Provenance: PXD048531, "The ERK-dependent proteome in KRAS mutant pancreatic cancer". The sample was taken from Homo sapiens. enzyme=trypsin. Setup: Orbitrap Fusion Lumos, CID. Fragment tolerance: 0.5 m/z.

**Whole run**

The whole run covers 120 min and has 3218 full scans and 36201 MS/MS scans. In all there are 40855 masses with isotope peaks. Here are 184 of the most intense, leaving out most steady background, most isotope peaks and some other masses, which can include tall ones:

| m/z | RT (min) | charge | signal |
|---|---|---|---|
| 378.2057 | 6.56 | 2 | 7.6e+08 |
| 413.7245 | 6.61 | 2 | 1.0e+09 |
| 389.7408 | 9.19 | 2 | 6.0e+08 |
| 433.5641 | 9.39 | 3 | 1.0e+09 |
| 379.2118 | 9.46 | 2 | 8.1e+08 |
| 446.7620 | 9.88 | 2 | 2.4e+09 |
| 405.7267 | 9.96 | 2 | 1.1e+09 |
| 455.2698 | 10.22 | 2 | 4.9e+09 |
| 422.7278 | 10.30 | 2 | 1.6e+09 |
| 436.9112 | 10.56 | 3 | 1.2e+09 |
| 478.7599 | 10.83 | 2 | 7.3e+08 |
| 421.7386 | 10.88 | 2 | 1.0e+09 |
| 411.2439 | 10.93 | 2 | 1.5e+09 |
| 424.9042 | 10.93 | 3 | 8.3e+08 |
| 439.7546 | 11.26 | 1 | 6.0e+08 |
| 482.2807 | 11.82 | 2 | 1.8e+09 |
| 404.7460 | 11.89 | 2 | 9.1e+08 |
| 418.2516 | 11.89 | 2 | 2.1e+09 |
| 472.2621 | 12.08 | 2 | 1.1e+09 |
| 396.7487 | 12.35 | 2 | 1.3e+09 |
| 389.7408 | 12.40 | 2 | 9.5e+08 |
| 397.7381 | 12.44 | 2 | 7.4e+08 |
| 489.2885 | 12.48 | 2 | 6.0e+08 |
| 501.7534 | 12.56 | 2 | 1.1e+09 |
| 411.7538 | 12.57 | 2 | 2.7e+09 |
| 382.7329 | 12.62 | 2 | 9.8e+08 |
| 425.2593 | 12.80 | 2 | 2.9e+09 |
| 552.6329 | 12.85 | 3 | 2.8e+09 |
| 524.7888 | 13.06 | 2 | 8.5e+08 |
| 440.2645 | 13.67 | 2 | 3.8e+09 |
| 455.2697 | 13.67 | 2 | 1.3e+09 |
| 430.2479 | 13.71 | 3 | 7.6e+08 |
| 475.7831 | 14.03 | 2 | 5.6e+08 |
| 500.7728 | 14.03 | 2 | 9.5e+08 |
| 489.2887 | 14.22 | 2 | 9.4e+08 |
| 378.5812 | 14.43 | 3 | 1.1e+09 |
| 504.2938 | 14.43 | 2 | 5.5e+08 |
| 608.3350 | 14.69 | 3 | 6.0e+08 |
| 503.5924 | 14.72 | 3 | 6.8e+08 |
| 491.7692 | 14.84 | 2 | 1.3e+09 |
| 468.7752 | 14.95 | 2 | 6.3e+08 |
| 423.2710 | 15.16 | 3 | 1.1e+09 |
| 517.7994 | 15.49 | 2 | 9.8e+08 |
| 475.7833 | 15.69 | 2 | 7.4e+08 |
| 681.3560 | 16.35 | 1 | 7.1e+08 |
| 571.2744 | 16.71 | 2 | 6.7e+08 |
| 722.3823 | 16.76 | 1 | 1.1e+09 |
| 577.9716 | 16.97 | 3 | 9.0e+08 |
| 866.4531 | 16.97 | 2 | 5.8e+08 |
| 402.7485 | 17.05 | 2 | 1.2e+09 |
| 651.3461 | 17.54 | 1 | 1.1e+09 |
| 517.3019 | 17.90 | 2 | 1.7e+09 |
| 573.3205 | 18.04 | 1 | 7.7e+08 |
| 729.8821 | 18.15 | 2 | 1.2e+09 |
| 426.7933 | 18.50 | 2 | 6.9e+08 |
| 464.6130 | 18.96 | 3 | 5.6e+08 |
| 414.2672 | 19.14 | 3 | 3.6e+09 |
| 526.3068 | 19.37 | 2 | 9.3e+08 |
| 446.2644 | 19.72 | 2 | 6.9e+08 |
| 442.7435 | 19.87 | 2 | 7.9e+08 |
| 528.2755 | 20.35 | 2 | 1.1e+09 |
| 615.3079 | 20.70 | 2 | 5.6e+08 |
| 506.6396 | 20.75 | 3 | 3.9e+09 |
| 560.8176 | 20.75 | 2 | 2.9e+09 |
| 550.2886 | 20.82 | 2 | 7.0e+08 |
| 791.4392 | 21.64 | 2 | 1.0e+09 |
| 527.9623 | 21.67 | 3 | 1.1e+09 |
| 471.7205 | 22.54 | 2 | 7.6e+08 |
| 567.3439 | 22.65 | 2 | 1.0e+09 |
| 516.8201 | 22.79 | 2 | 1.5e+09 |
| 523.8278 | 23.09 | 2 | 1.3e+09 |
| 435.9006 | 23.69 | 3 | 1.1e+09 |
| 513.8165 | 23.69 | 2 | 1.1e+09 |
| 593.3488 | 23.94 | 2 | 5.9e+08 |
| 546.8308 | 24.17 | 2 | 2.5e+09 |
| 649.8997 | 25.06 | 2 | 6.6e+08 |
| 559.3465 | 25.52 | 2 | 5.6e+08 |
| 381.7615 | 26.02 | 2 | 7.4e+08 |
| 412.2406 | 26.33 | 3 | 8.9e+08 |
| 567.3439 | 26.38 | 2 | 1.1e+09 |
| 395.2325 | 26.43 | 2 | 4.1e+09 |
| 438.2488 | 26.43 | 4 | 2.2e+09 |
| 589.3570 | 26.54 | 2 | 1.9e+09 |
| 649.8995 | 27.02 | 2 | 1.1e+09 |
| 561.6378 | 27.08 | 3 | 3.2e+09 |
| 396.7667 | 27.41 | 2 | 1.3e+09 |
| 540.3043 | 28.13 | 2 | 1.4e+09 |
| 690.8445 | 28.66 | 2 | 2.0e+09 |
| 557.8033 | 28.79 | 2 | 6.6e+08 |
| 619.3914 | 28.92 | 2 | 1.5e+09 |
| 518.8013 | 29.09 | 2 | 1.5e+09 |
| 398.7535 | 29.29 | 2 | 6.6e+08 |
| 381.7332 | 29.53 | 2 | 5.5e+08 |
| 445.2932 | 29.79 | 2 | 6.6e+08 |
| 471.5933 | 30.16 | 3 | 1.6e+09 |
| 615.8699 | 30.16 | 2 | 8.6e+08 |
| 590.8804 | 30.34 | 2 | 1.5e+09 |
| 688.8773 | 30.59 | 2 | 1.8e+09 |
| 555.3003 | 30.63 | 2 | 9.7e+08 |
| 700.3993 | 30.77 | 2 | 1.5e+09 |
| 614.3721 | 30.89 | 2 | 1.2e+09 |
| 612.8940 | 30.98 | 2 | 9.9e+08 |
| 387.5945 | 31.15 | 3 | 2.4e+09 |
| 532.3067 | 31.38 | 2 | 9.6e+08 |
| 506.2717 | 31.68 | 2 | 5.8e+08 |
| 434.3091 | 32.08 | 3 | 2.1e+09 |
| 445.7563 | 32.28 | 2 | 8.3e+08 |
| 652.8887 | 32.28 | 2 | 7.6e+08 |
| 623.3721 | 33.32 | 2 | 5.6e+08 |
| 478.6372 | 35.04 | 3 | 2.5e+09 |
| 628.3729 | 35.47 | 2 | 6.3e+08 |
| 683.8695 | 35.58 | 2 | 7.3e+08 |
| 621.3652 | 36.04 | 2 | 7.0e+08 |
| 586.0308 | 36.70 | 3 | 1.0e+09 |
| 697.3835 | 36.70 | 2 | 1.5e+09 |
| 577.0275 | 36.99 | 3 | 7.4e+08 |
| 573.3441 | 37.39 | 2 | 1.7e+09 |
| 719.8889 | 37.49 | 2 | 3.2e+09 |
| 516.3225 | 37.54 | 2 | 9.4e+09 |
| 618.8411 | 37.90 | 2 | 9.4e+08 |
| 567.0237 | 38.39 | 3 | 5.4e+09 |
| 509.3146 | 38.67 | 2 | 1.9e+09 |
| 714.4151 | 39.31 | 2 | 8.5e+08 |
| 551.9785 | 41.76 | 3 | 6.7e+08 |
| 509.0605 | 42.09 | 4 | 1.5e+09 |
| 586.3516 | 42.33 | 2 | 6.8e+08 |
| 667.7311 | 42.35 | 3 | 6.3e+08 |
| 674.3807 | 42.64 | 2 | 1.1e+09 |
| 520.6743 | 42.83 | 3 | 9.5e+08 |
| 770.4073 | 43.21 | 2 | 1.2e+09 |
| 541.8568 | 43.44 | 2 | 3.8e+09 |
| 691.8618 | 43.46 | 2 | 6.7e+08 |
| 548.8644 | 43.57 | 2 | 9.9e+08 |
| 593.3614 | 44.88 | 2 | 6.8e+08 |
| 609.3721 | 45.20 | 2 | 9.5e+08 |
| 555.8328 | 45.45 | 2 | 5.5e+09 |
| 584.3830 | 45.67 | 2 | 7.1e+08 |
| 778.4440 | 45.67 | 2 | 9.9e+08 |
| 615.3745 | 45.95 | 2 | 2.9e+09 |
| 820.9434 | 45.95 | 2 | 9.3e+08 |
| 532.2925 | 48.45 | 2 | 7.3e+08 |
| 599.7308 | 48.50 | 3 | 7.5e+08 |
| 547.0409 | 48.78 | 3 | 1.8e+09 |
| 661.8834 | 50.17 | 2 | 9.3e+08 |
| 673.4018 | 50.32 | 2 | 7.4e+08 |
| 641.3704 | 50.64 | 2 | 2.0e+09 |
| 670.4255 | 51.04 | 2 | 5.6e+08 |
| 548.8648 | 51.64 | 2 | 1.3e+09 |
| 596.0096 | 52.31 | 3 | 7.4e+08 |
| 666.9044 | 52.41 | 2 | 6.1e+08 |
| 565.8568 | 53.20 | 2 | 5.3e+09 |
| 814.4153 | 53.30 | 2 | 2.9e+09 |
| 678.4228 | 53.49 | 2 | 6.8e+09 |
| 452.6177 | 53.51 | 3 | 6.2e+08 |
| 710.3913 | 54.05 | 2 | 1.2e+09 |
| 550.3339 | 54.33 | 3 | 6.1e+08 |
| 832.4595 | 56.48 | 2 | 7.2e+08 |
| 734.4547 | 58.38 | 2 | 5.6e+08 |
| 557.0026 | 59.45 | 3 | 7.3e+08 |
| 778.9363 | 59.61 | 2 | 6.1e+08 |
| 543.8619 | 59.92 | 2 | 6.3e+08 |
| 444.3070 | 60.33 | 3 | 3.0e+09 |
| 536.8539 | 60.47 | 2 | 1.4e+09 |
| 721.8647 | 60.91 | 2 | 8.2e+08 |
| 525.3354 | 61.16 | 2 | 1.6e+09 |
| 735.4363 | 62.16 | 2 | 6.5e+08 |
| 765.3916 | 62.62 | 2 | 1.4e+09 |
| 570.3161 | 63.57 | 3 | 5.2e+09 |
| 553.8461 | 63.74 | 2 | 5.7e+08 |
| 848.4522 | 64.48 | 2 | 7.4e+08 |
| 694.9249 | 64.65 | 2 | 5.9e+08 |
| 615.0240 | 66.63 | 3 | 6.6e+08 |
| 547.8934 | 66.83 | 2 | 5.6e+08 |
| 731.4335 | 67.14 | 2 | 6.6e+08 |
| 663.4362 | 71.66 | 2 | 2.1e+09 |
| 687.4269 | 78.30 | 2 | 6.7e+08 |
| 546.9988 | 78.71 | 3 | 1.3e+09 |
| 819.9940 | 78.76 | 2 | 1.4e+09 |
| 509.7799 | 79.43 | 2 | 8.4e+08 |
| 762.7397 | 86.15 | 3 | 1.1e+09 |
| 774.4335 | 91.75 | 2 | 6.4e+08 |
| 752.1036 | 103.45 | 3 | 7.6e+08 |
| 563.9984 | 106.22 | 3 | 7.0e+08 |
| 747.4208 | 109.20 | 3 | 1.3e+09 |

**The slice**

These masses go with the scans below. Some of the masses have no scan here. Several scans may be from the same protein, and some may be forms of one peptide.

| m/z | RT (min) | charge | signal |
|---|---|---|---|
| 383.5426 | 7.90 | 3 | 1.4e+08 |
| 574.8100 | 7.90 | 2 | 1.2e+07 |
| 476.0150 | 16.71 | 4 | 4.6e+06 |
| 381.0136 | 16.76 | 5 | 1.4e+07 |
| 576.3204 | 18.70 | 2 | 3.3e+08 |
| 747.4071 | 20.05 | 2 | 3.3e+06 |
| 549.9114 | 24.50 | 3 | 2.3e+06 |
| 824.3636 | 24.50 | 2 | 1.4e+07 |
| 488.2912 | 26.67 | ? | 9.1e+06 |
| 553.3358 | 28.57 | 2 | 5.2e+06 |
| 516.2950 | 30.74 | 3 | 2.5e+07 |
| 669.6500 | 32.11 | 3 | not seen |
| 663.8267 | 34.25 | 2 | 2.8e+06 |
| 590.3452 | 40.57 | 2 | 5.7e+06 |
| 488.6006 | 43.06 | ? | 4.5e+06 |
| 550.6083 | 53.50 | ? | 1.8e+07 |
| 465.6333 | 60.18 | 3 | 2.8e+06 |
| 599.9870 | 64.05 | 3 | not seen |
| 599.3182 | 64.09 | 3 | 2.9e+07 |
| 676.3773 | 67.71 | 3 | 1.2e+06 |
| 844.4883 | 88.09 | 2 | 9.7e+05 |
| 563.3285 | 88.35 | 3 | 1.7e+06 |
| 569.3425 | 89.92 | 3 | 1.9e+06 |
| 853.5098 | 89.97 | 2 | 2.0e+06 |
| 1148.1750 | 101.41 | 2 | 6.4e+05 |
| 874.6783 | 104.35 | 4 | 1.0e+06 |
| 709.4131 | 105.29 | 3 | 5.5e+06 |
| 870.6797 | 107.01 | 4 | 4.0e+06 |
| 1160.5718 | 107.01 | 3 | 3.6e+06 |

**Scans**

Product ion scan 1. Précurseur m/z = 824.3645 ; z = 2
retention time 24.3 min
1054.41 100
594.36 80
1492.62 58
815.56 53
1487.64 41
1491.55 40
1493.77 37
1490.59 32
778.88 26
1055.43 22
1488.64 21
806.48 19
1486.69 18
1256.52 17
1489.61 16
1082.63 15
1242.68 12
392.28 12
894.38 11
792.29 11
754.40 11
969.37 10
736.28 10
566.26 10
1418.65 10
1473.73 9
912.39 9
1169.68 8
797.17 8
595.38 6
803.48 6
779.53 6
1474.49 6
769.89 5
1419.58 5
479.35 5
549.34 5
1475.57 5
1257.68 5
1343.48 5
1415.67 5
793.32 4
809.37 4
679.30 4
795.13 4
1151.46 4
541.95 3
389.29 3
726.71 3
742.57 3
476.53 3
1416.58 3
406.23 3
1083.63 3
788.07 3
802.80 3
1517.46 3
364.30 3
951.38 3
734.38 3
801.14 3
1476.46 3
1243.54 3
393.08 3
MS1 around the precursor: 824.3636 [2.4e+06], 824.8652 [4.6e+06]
Rank 1: (+304.21)-SSDC(+57.02)ASGLC(+57.02)C(+57.02)AR
How sure: 0.99
Also possible: none
Peak labels: 364.30 is a1 | 389.29 is y3-NH3 | 392.28 is b1 | 406.23 is y3 | 479.35 is b2 | 566.26 is y4 | 594.36 is b3 | 595.38 is b3+i | 679.30 is y5 | 736.28 is y6 or b4-H2O | 754.40 is b4 | 815.56 is precursor-H2O²⁺ | 894.38 is y8 | 912.39 is b6 | 951.38 is b7-H2O | 969.37 is b7 | 1054.41 is y9 | 1055.43 is y9+i | 1082.63 is b8 | 1083.63 is b8+i | 1151.46 is y10-H2O | 1242.68 is b9 | 1243.54 is b9+i | 1256.52 is y11 | 1257.68 is y11+i | 1473.73 is b11

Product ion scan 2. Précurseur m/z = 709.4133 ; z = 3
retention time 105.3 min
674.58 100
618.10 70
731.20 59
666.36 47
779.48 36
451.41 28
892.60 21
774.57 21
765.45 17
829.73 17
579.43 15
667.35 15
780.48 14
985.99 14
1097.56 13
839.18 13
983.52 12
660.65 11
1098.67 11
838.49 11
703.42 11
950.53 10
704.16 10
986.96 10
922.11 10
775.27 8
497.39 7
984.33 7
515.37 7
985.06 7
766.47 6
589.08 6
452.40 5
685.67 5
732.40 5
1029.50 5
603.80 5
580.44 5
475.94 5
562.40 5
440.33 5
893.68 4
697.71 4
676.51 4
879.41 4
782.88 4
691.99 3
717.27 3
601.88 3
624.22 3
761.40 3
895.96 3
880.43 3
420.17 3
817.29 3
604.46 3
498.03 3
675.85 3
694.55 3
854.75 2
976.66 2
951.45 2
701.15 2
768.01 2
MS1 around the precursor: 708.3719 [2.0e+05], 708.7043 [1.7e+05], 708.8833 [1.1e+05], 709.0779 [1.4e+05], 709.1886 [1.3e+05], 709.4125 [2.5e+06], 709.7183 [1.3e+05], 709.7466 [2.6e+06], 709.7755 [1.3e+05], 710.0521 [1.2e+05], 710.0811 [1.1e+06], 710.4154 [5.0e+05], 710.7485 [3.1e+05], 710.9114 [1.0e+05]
Rank 1: (+304.21)-DQFALAFHLISQK(+304.21)
How sure: 0.99
Also possible: none
Peak labels: 420.17 is b1 | 451.41 is y1 | 452.40 is y1+i | 515.37 is y6²⁺ | 562.40 is y2-NH3 | 579.43 is y2 | 580.44 is y2+i | 618.10 is b8²⁺ | 666.36 is y3 | 674.58 is b9²⁺ | 703.42 is precursor-H2O³⁺ | 731.20 is b10²⁺ | 765.45 is b11-H2O²⁺ | 774.57 is b11²⁺ | 779.48 is y4 | 780.48 is y4+i | 838.49 is b12²⁺ | 879.41 is b5 | 892.60 is y5 | 893.68 is y5+i | 950.53 is b6 | 951.45 is b6+i | 1097.56 is b7 | 1098.67 is b7+i

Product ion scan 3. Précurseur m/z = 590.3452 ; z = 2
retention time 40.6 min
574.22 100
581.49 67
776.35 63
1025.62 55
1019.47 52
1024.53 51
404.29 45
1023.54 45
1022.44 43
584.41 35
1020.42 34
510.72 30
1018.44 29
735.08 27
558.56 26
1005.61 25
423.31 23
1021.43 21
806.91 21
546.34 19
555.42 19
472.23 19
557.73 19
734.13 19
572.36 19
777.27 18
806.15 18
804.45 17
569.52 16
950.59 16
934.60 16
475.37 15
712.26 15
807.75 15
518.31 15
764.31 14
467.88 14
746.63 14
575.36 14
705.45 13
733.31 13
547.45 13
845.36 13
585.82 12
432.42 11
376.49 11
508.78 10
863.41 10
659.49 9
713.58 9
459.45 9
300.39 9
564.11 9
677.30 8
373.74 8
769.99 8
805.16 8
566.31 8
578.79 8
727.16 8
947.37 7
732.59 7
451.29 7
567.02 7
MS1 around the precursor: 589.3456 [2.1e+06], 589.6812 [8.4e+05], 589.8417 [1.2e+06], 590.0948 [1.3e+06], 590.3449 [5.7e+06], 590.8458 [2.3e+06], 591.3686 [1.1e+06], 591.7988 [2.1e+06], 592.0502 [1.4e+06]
Rank 1: (+304.21)-VAAMSVAAR
How sure: 0.99
Also possible: none
Peak labels: 404.29 is b1 | 475.37 is b2 | 518.31 is a3 | 546.34 is b3 | 581.49 is precursor-H2O²⁺ | 677.30 is b4 | 705.45 is y7 | 764.31 is b5 | 776.35 is y8 | 777.27 is y8+i | 863.41 is b6 | 934.60 is b7 | 1005.61 is b8

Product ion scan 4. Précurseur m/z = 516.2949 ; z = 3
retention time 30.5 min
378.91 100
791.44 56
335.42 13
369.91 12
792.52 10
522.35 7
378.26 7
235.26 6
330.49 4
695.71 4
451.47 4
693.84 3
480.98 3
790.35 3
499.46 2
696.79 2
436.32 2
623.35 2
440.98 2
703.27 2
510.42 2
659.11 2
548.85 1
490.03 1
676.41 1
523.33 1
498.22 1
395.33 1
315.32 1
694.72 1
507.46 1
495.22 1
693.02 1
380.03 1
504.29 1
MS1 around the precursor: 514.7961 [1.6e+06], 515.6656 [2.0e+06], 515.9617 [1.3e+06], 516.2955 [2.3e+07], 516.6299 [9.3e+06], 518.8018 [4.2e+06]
Rank 1: (+304.21)-ELEDPHAK(+304.21)
How sure: 0.85
Also possible: none
Peak labels: 369.91 is y4-H2O²⁺ | 378.91 is y4²⁺ | 451.47 is y1 | 522.35 is y2 | 523.33 is y2+i | 791.44 is b4 | 792.52 is b4+i

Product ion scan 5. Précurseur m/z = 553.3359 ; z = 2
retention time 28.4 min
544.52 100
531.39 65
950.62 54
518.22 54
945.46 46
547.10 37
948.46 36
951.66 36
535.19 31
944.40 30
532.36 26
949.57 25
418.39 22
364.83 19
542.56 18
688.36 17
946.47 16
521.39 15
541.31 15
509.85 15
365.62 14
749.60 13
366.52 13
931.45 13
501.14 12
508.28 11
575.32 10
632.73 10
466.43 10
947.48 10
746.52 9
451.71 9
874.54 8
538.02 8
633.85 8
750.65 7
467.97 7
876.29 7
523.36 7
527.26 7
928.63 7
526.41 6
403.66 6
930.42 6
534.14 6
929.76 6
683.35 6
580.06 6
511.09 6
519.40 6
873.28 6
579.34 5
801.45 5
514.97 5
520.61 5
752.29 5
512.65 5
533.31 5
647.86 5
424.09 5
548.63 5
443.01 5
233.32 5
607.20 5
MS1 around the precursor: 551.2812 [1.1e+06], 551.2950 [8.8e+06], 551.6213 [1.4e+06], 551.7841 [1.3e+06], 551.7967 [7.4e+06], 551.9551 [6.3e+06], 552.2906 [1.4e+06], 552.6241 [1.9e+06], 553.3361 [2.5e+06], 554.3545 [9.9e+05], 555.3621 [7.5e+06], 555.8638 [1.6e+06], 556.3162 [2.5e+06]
Rank 1: (+304.21)-LITNQGR
How sure: 0.90
Also possible: none
Peak labels: 418.39 is b1 | 531.39 is b2 | 532.36 is b2+i | 544.52 is precursor-H2O²⁺ | 575.32 is y5 | 688.36 is y6 | 746.52 is b4 | 874.54 is b5 | 931.45 is b6

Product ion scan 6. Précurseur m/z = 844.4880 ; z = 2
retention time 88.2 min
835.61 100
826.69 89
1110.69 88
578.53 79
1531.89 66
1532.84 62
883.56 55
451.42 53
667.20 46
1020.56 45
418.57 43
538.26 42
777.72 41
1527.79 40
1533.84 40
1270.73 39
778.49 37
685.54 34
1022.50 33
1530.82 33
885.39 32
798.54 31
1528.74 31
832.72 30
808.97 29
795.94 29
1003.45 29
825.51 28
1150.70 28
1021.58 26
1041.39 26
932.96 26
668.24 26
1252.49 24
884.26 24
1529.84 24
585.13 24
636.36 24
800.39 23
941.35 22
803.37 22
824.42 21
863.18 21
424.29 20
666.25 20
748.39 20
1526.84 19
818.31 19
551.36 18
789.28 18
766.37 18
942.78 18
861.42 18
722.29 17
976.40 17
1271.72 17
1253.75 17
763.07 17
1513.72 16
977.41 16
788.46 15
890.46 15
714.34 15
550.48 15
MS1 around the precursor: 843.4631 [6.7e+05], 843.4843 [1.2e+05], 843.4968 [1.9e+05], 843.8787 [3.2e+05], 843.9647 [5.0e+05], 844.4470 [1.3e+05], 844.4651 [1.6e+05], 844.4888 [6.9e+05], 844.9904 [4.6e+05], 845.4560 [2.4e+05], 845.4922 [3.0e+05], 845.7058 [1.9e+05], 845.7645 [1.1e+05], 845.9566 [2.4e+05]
Rank 1: (+304.21)-LC(+57.02)PQSLFSK(+304.21)
How sure: 0.99
Also possible: none
Peak labels: 418.57 is b1 | 451.42 is y1 | 538.26 is y2 | 550.48 is a2 | 578.53 is b2 | 685.54 is y3 | 798.54 is y4 | 803.37 is b4 | 835.61 is precursor-H2O²⁺ | 885.39 is y5 | 890.46 is b5 | 1003.45 is b6 | 1110.69 is y7 | 1150.70 is b7 | 1253.75 is y8-NH3 | 1270.73 is y8 | 1271.72 is y8+i

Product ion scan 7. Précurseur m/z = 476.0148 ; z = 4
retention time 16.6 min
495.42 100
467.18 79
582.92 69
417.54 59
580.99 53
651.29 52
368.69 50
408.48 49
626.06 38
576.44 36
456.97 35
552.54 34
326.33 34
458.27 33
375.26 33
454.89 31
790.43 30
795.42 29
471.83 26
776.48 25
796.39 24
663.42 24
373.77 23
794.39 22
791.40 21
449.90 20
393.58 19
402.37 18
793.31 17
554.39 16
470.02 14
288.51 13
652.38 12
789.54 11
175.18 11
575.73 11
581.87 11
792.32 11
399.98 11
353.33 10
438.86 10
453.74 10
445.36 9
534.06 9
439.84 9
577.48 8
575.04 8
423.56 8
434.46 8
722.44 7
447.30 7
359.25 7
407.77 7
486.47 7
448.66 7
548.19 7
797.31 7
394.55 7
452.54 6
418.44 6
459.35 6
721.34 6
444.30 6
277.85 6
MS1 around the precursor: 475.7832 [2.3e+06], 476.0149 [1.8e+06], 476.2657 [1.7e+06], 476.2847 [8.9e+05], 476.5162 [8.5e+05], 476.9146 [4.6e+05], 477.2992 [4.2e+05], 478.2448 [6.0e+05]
Rank 1: (+304.21)-K(+304.21)HDNFPHNQR
How sure: 0.99
Also possible: none
Peak labels: 175.18 is y1 | 277.85 is y4²⁺ | 326.33 is y5²⁺ | 399.98 is y6²⁺ | 456.97 is y7²⁺ | 471.83 is precursor-H2O⁴⁺ | 495.42 is b3²⁺ | 552.54 is b4²⁺ | 554.39 is y4 | 576.44 is b9³⁺ | 582.92 is y9²⁺ | 626.06 is b5²⁺ | 651.29 is y5 | 652.38 is y5+i

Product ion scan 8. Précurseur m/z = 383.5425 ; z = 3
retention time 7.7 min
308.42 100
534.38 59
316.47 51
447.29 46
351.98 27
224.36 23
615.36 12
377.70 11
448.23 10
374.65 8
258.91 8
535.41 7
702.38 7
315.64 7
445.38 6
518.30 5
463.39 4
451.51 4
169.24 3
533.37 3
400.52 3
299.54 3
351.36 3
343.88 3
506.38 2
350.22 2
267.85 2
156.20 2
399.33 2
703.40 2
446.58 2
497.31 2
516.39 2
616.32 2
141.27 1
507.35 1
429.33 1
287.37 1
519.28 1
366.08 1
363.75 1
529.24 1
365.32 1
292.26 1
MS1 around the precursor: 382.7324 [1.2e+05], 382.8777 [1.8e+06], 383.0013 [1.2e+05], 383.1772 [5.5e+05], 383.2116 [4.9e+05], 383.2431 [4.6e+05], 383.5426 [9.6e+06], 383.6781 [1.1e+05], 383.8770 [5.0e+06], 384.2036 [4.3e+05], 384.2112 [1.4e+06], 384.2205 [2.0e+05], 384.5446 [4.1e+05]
Rank 1: (+304.21)-ASAPAPGHH
How sure: 0.99
Also possible: none
Peak labels: 156.20 is y1 | 224.36 is y4²⁺ | 308.42 is y6²⁺ | 316.47 is b4²⁺ | 343.88 is y7²⁺ | 350.22 is y3 | 351.98 is b5²⁺ | 377.70 is precursor-H2O³⁺ | 400.52 is b6²⁺ | 445.38 is b2-H2O | 447.29 is y4 | 448.23 is y4+i | 463.39 is b2 | 506.38 is a3 | 518.30 is y5 | 519.28 is y5+i | 534.38 is b3 | 535.41 is b3+i | 615.36 is y6 | 616.32 is y6+i | 702.38 is b5 | 703.40 is b5+i

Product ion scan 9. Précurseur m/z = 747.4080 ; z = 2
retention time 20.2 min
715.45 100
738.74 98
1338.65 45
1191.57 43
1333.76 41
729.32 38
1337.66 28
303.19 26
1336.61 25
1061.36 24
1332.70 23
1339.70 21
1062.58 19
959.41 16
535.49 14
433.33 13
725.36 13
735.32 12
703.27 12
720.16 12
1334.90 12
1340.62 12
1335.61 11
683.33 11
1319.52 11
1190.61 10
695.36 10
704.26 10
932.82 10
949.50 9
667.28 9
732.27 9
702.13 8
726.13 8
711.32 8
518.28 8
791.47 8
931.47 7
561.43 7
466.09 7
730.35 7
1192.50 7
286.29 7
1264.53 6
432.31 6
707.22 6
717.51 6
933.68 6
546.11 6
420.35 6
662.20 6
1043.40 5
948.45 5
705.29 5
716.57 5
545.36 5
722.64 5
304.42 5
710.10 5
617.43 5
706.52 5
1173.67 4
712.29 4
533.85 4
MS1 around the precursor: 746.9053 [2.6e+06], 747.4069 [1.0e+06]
Rank 1: not identified

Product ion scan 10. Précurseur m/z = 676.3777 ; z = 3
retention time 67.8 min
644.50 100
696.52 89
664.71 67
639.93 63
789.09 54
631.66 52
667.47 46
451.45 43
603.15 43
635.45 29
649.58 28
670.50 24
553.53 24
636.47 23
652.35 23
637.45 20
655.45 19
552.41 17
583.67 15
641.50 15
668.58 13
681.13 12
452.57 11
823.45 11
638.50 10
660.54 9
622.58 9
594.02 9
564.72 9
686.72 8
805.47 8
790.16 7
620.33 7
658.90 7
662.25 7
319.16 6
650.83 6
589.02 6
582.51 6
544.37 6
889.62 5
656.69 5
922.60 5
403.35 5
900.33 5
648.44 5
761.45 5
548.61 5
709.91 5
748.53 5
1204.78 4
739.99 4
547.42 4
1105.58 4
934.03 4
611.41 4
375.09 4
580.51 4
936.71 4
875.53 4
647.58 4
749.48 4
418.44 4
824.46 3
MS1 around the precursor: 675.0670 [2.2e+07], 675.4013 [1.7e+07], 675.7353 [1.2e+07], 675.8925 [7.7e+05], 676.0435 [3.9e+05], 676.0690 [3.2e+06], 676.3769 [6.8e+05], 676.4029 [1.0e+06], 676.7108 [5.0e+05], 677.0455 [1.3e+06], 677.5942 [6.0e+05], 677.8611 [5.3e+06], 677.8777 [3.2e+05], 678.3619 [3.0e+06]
Rank 1: (+304.21)-IN(+0.98)EVQTDVGVDTK(+304.21)
How sure: 0.95
Also possible: none
Peak labels: 418.44 is b1 | 451.45 is y1 | 452.57 is y1+i | 552.41 is y2 | 553.53 is b7²⁺ | 594.02 is b8-H2O²⁺ | 603.15 is b8²⁺ | 622.58 is b9-H2O²⁺ | 631.66 is b9²⁺ | 644.50 is b3-H2O | 667.47 is y3 | 668.58 is y3+i | 670.50 is precursor-H2O³⁺ | 681.13 is b10²⁺ | 761.45 is b4 | 789.09 is b12²⁺ | 823.45 is y5 | 824.46 is y5+i | 889.62 is b5 | 922.60 is y6 | 1105.58 is b7 | 1204.78 is b8

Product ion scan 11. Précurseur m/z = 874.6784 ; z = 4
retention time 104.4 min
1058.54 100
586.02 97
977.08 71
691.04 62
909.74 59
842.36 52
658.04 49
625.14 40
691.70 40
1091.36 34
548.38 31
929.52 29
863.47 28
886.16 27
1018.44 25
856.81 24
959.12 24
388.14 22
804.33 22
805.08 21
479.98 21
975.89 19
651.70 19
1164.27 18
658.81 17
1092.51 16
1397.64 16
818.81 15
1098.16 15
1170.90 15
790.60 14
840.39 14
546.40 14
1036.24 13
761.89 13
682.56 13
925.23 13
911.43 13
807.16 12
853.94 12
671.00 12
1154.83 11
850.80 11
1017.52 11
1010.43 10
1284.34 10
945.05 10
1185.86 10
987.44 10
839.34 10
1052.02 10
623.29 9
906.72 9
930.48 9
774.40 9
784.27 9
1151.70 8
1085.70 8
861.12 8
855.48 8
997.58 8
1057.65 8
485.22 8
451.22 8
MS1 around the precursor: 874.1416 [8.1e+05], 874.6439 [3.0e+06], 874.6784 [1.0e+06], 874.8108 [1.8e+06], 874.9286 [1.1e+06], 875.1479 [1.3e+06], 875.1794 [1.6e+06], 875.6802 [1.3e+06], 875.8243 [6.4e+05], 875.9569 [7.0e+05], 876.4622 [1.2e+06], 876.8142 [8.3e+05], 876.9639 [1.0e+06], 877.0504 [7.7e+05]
Rank 1: (+42.01)-AALM(+15.99)TPGTGAPPAPGDFSGEGSQGLPDPSPEPK(+304.21)
How sure: 0.90
Also possible: none
Peak labels: 451.22 is y1 | 479.98 is y6²⁺ | 546.40 is b5 | 548.38 is y2 | 586.02 is y8²⁺ | 671.00 is y10²⁺ | 774.40 is y4 | 807.16 is y13²⁺ | 840.39 is b9-H2O or b18-H2O²⁺ | 911.43 is b10-H2O | 929.52 is b10 | 930.48 is b10+i | 1098.16 is b24-H2O²⁺ | 1151.70 is y20²⁺ | 1284.34 is y23²⁺

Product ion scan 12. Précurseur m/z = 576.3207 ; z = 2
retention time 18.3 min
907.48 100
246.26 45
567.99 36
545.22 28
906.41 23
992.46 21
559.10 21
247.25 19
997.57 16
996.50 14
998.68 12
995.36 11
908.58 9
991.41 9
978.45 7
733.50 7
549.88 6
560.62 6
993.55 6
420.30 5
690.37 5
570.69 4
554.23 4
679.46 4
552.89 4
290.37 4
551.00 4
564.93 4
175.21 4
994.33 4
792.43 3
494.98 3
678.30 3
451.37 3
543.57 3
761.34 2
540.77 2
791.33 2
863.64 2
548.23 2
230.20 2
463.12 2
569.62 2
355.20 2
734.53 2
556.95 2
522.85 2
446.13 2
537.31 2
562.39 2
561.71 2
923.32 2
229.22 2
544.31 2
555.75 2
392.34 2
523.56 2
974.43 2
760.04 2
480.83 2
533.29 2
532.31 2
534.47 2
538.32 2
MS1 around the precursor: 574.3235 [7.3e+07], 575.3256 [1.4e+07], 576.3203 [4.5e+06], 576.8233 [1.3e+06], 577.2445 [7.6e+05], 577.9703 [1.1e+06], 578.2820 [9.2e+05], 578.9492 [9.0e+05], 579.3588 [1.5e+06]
Rank 1: (+304.21)-SASQLDAR
How sure: 0.99
Also possible: none
Peak labels: 175.21 is y1 | 246.26 is y2 | 463.12 is b2 | 678.30 is b4 | 791.33 is b5 | 906.41 is b6

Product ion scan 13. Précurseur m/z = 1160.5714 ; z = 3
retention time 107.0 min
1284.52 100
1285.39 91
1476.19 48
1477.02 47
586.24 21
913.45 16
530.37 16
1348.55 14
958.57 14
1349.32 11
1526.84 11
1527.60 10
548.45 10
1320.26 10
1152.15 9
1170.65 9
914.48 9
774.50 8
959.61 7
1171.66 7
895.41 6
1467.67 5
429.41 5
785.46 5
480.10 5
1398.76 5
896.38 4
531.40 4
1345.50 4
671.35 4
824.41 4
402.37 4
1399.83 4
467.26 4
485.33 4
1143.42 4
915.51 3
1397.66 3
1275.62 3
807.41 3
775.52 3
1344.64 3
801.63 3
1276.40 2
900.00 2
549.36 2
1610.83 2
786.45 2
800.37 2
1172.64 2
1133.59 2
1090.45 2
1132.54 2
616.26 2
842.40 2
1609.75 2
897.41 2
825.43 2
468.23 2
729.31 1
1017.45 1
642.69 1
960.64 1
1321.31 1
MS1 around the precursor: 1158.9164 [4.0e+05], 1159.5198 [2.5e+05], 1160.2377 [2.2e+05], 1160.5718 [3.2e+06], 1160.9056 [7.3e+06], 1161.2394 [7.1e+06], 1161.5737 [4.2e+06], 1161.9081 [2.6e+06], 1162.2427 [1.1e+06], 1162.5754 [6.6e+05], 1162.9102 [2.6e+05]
Compared with scan 11, this peptide measures about 15.99 Da lighter. Recurring here: that scan's y2, y4, y8²⁺ and y23²⁺. Moved by the same mass: that scan's b10 to 913.45.
Rank 1: (+42.01)-AALMTPGTGAPPAPGDFSGEGSQGLPDPSPEPK(+304.21)
How sure: 0.99
Also possible: none
Peak labels: 429.41 is b4 | 530.37 is b5 or y2-H2O | 548.45 is y2 | 549.36 is y2+i | 586.24 is y8²⁺ | 774.50 is y4 | 775.52 is y4+i | 785.46 is b8 | 786.45 is b8+i | 824.41 is b9-H2O | 825.43 is b9-H2O+i | 895.41 is b10-H2O | 900.00 is y15²⁺ | 913.45 is b10 | 914.48 is b10+i | 958.57 is y6 | 959.61 is y6+i | 1170.65 is y8 | 1171.66 is y8+i | 1284.52 is y23²⁺ | 1344.64 is b29-H2O²⁺ | 1348.55 is y25²⁺ | 1398.76 is y26²⁺ | 1476.19 is y28²⁺

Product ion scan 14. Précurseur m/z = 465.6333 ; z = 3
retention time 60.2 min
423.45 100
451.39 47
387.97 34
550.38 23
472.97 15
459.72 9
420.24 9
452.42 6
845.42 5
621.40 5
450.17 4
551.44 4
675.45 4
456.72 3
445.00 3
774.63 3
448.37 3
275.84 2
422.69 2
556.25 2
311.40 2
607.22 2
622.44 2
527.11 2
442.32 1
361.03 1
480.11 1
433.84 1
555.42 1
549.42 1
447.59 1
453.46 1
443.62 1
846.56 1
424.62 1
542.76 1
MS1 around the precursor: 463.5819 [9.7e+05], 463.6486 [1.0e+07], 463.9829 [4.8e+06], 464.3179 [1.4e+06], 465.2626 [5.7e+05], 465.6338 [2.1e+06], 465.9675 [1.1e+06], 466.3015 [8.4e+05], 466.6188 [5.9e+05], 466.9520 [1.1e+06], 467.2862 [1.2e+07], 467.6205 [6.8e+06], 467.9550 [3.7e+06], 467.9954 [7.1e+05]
Rank 1: (+304.21)-DILQAVK(+304.21)
How sure: 0.45
Also possible: (+304.21)-GLAEVAVK(+304.21) 0.20
The fragments do not clearly separate these candidates.
Peak labels under the best match: 275.84 is y2²⁺ | 387.97 is b4²⁺ | 420.24 is b1 | 423.45 is b5²⁺ | 451.39 is y1 | 452.42 is y1+i | 459.72 is precursor-H2O³⁺ | 472.97 is b6²⁺ | 550.38 is y2 | 551.44 is y2+i | 621.40 is y3 | 622.44 is y3+i | 774.63 is b4 | 845.42 is b5 | 846.56 is b5+i

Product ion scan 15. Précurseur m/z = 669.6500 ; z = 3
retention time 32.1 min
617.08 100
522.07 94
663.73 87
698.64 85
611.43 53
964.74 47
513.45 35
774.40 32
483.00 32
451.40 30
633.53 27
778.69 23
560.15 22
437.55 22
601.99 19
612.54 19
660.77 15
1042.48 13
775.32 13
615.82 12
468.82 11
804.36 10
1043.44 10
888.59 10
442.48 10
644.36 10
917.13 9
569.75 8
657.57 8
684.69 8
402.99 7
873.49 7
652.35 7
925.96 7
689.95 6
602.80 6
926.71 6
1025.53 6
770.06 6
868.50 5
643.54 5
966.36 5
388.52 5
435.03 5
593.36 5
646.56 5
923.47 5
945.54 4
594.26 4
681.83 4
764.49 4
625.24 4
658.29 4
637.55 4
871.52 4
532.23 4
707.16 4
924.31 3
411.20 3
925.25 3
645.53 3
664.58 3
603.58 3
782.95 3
Rank 1: (+304.21)-HAMC(+57.02)C(+57.02)PGNYC(+57.02)K(+304.21) selected as M+1
How sure: 0.99
Also possible: none
Peak labels: 442.48 is b1 | 451.40 is y1 | 483.00 is b5²⁺ | 513.45 is b2 | 522.07 is y6²⁺ | 560.15 is b7²⁺ | 601.99 is y7²⁺ | 611.43 is y2 | 612.54 is y2+i | 617.08 is b8²⁺ | 644.36 is b3 | 645.53 is b3+i | 663.73 is precursor-H2O³⁺ | 681.83 is y8²⁺ | 698.64 is b9²⁺ | 774.40 is y3 | 775.32 is y3+i | 778.69 is b10²⁺ | 782.95 is y10²⁺ | 804.36 is b4 | 871.52 is y4-NH3 | 888.59 is y4 | 945.54 is y5 | 1042.48 is y6 | 1043.44 is y6+i

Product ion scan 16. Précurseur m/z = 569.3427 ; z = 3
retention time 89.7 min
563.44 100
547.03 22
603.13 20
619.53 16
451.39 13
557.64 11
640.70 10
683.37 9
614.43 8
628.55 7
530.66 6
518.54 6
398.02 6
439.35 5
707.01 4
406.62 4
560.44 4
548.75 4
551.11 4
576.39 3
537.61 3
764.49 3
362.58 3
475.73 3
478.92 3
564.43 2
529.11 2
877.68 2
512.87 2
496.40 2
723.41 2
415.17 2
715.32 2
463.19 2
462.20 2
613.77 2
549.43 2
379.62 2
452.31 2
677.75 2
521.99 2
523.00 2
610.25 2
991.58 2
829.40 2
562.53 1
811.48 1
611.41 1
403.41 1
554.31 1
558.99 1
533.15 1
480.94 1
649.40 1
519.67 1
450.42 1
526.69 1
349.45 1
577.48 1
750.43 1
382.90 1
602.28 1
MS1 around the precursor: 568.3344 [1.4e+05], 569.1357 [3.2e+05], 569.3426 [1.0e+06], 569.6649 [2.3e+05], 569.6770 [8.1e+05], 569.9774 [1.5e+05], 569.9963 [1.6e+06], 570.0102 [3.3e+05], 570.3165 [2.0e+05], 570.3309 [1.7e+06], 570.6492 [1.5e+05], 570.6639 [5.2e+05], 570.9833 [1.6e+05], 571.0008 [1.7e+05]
Rank 1: (+304.21)-VVFNLNTYK(+304.21)
How sure: 0.99
Also possible: none
Peak labels: 439.35 is b5²⁺ | 451.39 is y1 | 452.31 is y1+i | 496.40 is b6²⁺ | 529.11 is y6²⁺ | 547.03 is b7²⁺ | 563.44 is precursor-H2O³⁺ | 614.43 is y2 | 619.53 is b8-H2O²⁺ | 628.55 is b8²⁺ | 764.49 is b4 | 877.68 is b5

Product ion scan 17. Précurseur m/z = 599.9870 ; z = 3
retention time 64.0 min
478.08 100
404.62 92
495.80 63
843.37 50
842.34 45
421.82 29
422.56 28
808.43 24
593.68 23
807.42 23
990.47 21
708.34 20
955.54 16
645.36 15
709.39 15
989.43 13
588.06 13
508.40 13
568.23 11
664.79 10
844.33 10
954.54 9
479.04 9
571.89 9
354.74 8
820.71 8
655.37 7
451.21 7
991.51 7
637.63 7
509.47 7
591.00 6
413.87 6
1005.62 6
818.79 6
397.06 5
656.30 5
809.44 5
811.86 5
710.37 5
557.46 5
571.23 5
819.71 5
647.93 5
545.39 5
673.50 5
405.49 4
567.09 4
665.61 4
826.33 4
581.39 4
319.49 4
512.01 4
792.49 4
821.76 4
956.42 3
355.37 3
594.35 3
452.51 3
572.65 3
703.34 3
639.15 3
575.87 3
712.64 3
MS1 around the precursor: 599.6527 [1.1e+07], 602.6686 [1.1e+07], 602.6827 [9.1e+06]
Rank 1: (+304.21)-FGGAAVFPNQEQAR selected as M+2
How sure: 0.40
Also possible: (+304.21)-FGGAAVFPN(+0.98)QEQAR selected as M+1 0.15; (+304.21)-FGGAAVFPNQ(+0.98)EQAR selected as M+1 0.10
The extra dalton could be deamidation or an isotope peak.
Peak labels under the best match: 354.74 is b5²⁺ | 421.82 is y7²⁺ | 478.08 is b7²⁺ | 708.34 is b5 | 807.42 is b6 | 842.34 is y7 | 954.54 is b7 | 989.43 is y8

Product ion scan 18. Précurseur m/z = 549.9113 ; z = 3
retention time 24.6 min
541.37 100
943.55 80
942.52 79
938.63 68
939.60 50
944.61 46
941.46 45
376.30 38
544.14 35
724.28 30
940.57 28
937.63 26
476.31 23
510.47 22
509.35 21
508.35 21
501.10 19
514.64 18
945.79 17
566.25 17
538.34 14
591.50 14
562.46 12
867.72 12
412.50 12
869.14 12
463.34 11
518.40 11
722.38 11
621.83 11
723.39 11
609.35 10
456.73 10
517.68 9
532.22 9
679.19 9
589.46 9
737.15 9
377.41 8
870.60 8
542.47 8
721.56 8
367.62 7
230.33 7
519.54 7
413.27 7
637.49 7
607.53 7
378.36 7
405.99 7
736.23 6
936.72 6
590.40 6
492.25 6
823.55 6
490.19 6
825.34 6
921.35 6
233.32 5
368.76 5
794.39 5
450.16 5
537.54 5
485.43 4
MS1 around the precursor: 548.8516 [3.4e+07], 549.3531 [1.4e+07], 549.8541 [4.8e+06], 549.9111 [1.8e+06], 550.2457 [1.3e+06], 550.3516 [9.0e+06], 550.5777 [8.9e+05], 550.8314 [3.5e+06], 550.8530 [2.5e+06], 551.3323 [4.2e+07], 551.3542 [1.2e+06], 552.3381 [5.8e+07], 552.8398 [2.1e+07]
Rank 1: (+304.21)-SSDC(+57.02)ASGLC(+57.02)C(+57.02)AR
How sure: 0.90
Also possible: none
Peak labels: 412.50 is y7²⁺ | 456.73 is b6²⁺ | 476.31 is b7-H2O²⁺ | 485.43 is b7²⁺ | 544.14 is precursor-H2O³⁺ | 566.25 is y4 | 621.83 is b9²⁺ | 679.19 is y5 | 823.55 is y7 | 825.34 is b5

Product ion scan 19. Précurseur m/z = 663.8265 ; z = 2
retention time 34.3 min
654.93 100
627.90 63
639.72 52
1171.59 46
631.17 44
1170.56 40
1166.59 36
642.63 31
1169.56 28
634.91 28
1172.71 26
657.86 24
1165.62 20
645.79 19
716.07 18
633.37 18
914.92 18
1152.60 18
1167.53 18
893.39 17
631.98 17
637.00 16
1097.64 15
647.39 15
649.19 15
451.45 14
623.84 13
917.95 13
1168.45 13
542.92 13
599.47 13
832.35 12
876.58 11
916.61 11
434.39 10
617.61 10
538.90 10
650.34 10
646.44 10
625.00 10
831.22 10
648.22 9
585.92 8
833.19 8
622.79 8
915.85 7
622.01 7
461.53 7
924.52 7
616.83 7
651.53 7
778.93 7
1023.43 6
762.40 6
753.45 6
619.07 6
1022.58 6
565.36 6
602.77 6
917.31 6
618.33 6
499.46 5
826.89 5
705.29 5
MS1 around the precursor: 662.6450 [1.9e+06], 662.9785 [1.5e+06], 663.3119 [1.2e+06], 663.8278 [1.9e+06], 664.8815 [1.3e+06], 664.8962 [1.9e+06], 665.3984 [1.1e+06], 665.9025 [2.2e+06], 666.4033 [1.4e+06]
Rank 1: (+304.21)-EMGMGNVER
How sure: 0.90
Also possible: none
Peak labels: 434.39 is b1 | 499.46 is y4-H2O | 565.36 is b2 | 654.93 is precursor-H2O²⁺ | 705.29 is y6 | 753.45 is b4 | 762.40 is y7 | 893.39 is y8 | 924.52 is b6 | 1023.43 is b7 | 1152.60 is b8

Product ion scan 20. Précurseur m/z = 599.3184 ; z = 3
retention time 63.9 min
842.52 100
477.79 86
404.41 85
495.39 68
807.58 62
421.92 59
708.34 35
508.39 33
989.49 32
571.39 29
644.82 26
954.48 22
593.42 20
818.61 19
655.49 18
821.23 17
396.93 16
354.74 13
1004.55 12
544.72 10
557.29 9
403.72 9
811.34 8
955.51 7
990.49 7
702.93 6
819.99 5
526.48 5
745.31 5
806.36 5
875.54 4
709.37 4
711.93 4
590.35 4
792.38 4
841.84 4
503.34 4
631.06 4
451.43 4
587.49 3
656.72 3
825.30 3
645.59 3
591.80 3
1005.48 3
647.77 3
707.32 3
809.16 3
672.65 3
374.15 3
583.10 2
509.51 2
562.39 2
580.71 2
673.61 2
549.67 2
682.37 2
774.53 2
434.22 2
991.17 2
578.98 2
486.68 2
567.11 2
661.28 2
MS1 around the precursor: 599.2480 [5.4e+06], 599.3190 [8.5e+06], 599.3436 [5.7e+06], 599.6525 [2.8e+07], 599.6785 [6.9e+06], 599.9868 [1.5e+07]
Rank 1: (+304.21)-FGGAAVFPNQEQAR
How sure: 0.99
Also possible: none
Peak labels: 354.74 is b5²⁺ | 374.15 is y3 | 404.41 is b6²⁺ | 421.92 is y7²⁺ | 477.79 is b7²⁺ | 495.39 is y8²⁺ | 503.34 is y4 | 544.72 is y9²⁺ | 571.39 is y10-H2O²⁺ | 593.42 is precursor-H2O³⁺ | 644.82 is y12²⁺ | 708.34 is b5 | 709.37 is b5+i | 745.31 is y6 | 807.58 is b6 | 811.34 is b13²⁺ | 842.52 is y7 | 954.48 is b7 | 955.51 is b7+i | 989.49 is y8 | 990.49 is y8+i

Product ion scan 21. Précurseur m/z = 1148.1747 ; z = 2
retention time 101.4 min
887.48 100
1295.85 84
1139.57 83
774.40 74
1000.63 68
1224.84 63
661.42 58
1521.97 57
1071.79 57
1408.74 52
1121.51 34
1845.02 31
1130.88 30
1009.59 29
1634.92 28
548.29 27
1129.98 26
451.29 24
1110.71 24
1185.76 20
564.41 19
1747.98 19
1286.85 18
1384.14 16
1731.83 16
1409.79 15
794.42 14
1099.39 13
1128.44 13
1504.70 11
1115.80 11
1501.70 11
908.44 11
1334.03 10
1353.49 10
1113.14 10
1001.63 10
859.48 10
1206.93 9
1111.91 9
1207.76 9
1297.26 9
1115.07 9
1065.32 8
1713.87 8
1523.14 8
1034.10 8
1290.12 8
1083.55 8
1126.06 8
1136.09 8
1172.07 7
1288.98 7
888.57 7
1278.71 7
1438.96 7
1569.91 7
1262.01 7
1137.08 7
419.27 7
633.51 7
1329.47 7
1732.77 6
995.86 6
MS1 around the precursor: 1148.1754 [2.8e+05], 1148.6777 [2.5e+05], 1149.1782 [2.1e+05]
Rank 1: (+304.21)-NEIIILANTTNTELK(+304.21)
How sure: 0.99
Also possible: none
Peak labels: 419.27 is b1 | 451.29 is y1 | 548.29 is b2 | 564.41 is y2 | 633.51 is a3 | 661.42 is b3 | 774.40 is b4 | 794.42 is y4 | 859.48 is a5 | 887.48 is b5 | 888.57 is b5+i | 908.44 is y5 | 1000.63 is b6 | 1001.63 is b6+i | 1009.59 is y6 | 1071.79 is b7 | 1110.71 is y7 | 1139.57 is precursor-H2O²⁺ | 1185.76 is b8 | 1224.84 is y8 | 1278.71 is y9-NH3 | 1286.85 is b9 | 1295.85 is y9 | 1408.74 is y10 | 1409.79 is y10+i | 1501.70 is b11 | 1521.97 is y11 | 1523.14 is y11+i | 1634.92 is y12 | 1713.87 is b13-H2O | 1731.83 is b13 | 1732.77 is b13+i | 1747.98 is y13 | 1845.02 is b14

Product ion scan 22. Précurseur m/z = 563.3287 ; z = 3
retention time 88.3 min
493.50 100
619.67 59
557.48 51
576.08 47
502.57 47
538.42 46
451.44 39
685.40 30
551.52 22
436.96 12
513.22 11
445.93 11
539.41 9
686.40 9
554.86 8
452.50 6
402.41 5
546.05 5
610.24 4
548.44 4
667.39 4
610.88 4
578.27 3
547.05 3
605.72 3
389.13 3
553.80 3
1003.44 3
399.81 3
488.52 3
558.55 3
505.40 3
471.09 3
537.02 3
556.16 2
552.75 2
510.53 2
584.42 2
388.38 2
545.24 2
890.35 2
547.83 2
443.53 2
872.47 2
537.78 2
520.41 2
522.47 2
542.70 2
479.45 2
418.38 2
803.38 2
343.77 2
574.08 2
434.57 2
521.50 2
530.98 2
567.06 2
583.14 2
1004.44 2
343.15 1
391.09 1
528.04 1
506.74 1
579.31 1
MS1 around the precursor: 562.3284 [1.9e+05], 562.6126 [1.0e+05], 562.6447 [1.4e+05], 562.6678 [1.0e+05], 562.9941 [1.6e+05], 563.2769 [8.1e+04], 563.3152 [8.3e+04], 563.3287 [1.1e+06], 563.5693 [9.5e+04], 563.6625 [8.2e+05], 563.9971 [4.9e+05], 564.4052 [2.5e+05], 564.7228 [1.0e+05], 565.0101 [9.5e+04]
The same neutral mass as scan 6, at another charge and at about the same time. The peaks in common include that scan's b2, b5, b6, y1, y2 and y3.
Rank 1: (+304.21)-LC(+57.02)PQSLFSK(+304.21)
How sure: 0.99
Also possible: none
Peak labels: 399.81 is y4²⁺ | 402.41 is b4²⁺ | 436.96 is b5-H2O²⁺ | 445.93 is b5²⁺ | 451.44 is y1 | 452.50 is y1+i | 493.50 is b6-H2O²⁺ | 502.57 is b6²⁺ | 538.42 is y2 | 539.41 is y2+i | 557.48 is precursor-H2O³⁺ | 576.08 is b7²⁺ | 578.27 is b2 | 579.31 is b2+i | 619.67 is b8²⁺ | 667.39 is y3-H2O | 685.40 is y3 | 686.40 is y3+i | 890.35 is b5 | 1003.44 is b6 | 1004.44 is b6+i

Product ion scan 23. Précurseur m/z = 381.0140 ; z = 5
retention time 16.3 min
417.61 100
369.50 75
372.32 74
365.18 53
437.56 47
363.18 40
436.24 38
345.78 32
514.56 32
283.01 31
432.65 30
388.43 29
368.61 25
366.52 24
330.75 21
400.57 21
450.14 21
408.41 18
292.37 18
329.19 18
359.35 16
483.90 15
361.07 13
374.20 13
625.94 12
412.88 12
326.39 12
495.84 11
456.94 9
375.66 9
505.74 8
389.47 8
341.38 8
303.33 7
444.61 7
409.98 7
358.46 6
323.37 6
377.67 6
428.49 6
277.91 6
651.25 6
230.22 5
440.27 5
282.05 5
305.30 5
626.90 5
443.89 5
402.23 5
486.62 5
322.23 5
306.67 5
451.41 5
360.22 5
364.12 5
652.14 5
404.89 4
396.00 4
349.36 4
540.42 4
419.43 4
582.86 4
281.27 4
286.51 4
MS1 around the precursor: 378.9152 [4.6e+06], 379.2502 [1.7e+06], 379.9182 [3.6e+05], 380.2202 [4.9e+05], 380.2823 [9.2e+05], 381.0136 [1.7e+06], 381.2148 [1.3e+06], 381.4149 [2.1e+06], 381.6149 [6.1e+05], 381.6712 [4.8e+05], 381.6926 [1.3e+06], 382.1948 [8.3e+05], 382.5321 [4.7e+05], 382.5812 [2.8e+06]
Same neutral mass as scan 7, at another charge and at about the same time. Recurring here: that scan's b5²⁺, y5, y5²⁺ and y7²⁺.
Rank 1: (+304.21)-K(+304.21)HDNFPHNQR
How sure: 0.75
Also possible: none
Peak labels: 326.39 is y5²⁺ | 369.50 is b1²⁺ | 417.61 is b5³⁺ or y3 | 450.14 is b6³⁺ | 456.94 is y7²⁺ | 514.56 is y8²⁺ | 625.94 is b5²⁺ | 651.25 is y5

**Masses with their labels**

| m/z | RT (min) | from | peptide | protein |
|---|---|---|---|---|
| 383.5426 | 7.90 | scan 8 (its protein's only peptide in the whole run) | (+304.21)-ASAPAPGHH | ATP5MJ (rests on one peptide) |
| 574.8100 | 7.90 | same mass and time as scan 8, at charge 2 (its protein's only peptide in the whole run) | (+304.21)-ASAPAPGHH | ATP5MJ (rests on one peptide) |
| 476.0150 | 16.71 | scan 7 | (+304.21)-K(+304.21)HDNFPHNQR | TSNAX |
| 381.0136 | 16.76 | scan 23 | (+304.21)-K(+304.21)HDNFPHNQR (uncertain) | TSNAX, if the peptide is right |
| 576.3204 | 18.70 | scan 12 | (+304.21)-SASQLDAR | ADGRG6 |
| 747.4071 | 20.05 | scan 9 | no label | - |
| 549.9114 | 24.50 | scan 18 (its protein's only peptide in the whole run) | (+304.21)-SSDC(+57.02)ASGLC(+57.02)C(+57.02)AR | DKK1 (rests on one peptide) |
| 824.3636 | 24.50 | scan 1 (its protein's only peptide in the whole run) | (+304.21)-SSDC(+57.02)ASGLC(+57.02)C(+57.02)AR | DKK1 (rests on one peptide) |
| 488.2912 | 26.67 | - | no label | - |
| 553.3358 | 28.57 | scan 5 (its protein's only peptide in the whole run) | (+304.21)-LITNQGR | BLTP3A (rests on one peptide) |
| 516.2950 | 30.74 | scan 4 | (+304.21)-ELEDPHAK(+304.21) | DHX16 |
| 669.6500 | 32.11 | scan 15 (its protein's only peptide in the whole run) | (+304.21)-HAMC(+57.02)C(+57.02)PGNYC(+57.02)K(+304.21) selected as M+1 | DKK1 (rests on one peptide) |
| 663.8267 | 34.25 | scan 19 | (+304.21)-EMGMGNVER | MDN1 |
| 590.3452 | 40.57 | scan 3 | (+304.21)-VAAMSVAAR | DHX16 |
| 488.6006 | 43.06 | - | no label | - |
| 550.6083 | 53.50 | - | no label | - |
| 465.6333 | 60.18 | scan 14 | (+304.21)-DILQAVK(+304.21) (only a guess) | - |
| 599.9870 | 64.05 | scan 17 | (+304.21)-FGGAAVFPNQEQAR selected as M+2 (only a guess) | TYMP, if the peptide is right |
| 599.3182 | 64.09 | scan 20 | (+304.21)-FGGAAVFPNQEQAR | TYMP |
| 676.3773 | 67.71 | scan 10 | (+304.21)-IN(+0.98)EVQTDVGVDTK(+304.21) | TWF1 |
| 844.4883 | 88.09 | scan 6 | (+304.21)-LC(+57.02)PQSLFSK(+304.21) | MDN1 |
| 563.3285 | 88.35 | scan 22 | (+304.21)-LC(+57.02)PQSLFSK(+304.21) | MDN1 |
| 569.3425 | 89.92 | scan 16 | (+304.21)-VVFNLNTYK(+304.21) | ITGA2 |
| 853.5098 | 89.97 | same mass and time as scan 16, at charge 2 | (+304.21)-VVFNLNTYK(+304.21) | ITGA2 |
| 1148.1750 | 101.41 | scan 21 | (+304.21)-NEIIILANTTNTELK(+304.21) | TWF1 |
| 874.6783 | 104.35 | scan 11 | (+42.01)-AALM(+15.99)TPGTGAPPAPGDFSGEGSQGLPDPSPEPK(+304.21) | TYMP |
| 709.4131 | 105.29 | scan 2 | (+304.21)-DQFALAFHLISQK(+304.21) | EPS15 |
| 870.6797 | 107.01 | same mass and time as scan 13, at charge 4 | (+42.01)-AALMTPGTGAPPAPGDFSGEGSQGLPDPSPEPK(+304.21) | TYMP |
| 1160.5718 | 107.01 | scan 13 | (+42.01)-AALMTPGTGAPPAPGDFSGEGSQGLPDPSPEPK(+304.21) | TYMP |

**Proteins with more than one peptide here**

- Scans 1, 15 and 18: 2 peptides of Dickkopf-related protein 1 (DKK1, O94907). These scans cover residues 124-134 and 192-203 of its 266 residues.
- Scans 3 and 4: 2 peptides of Pre-mRNA-splicing factor ATP-dependent RNA helicase DHX16 (DHX16, O60231). These scans cover residues 456-464 and 1020-1027 of its 1041 residues.
- Scans 6, 19 and 22: 2 peptides of Midasin (MDN1, Q9NU22). These scans cover residues 1331-1339 and 4216-4224 of its 5596 residues.
- Scans 10 and 21: 2 peptides of Twinfilin-1 (TWF1, Q12792). These scans cover residues 159-171 and 209-223 of its 350 residues.
- Scans 11, 13 and 20: 2 peptides of Thymidine phosphorylase (TYMP, P19971). These scans cover residues 2-34 and 236-249 of its 482 residues. Scan 17 may belong here too.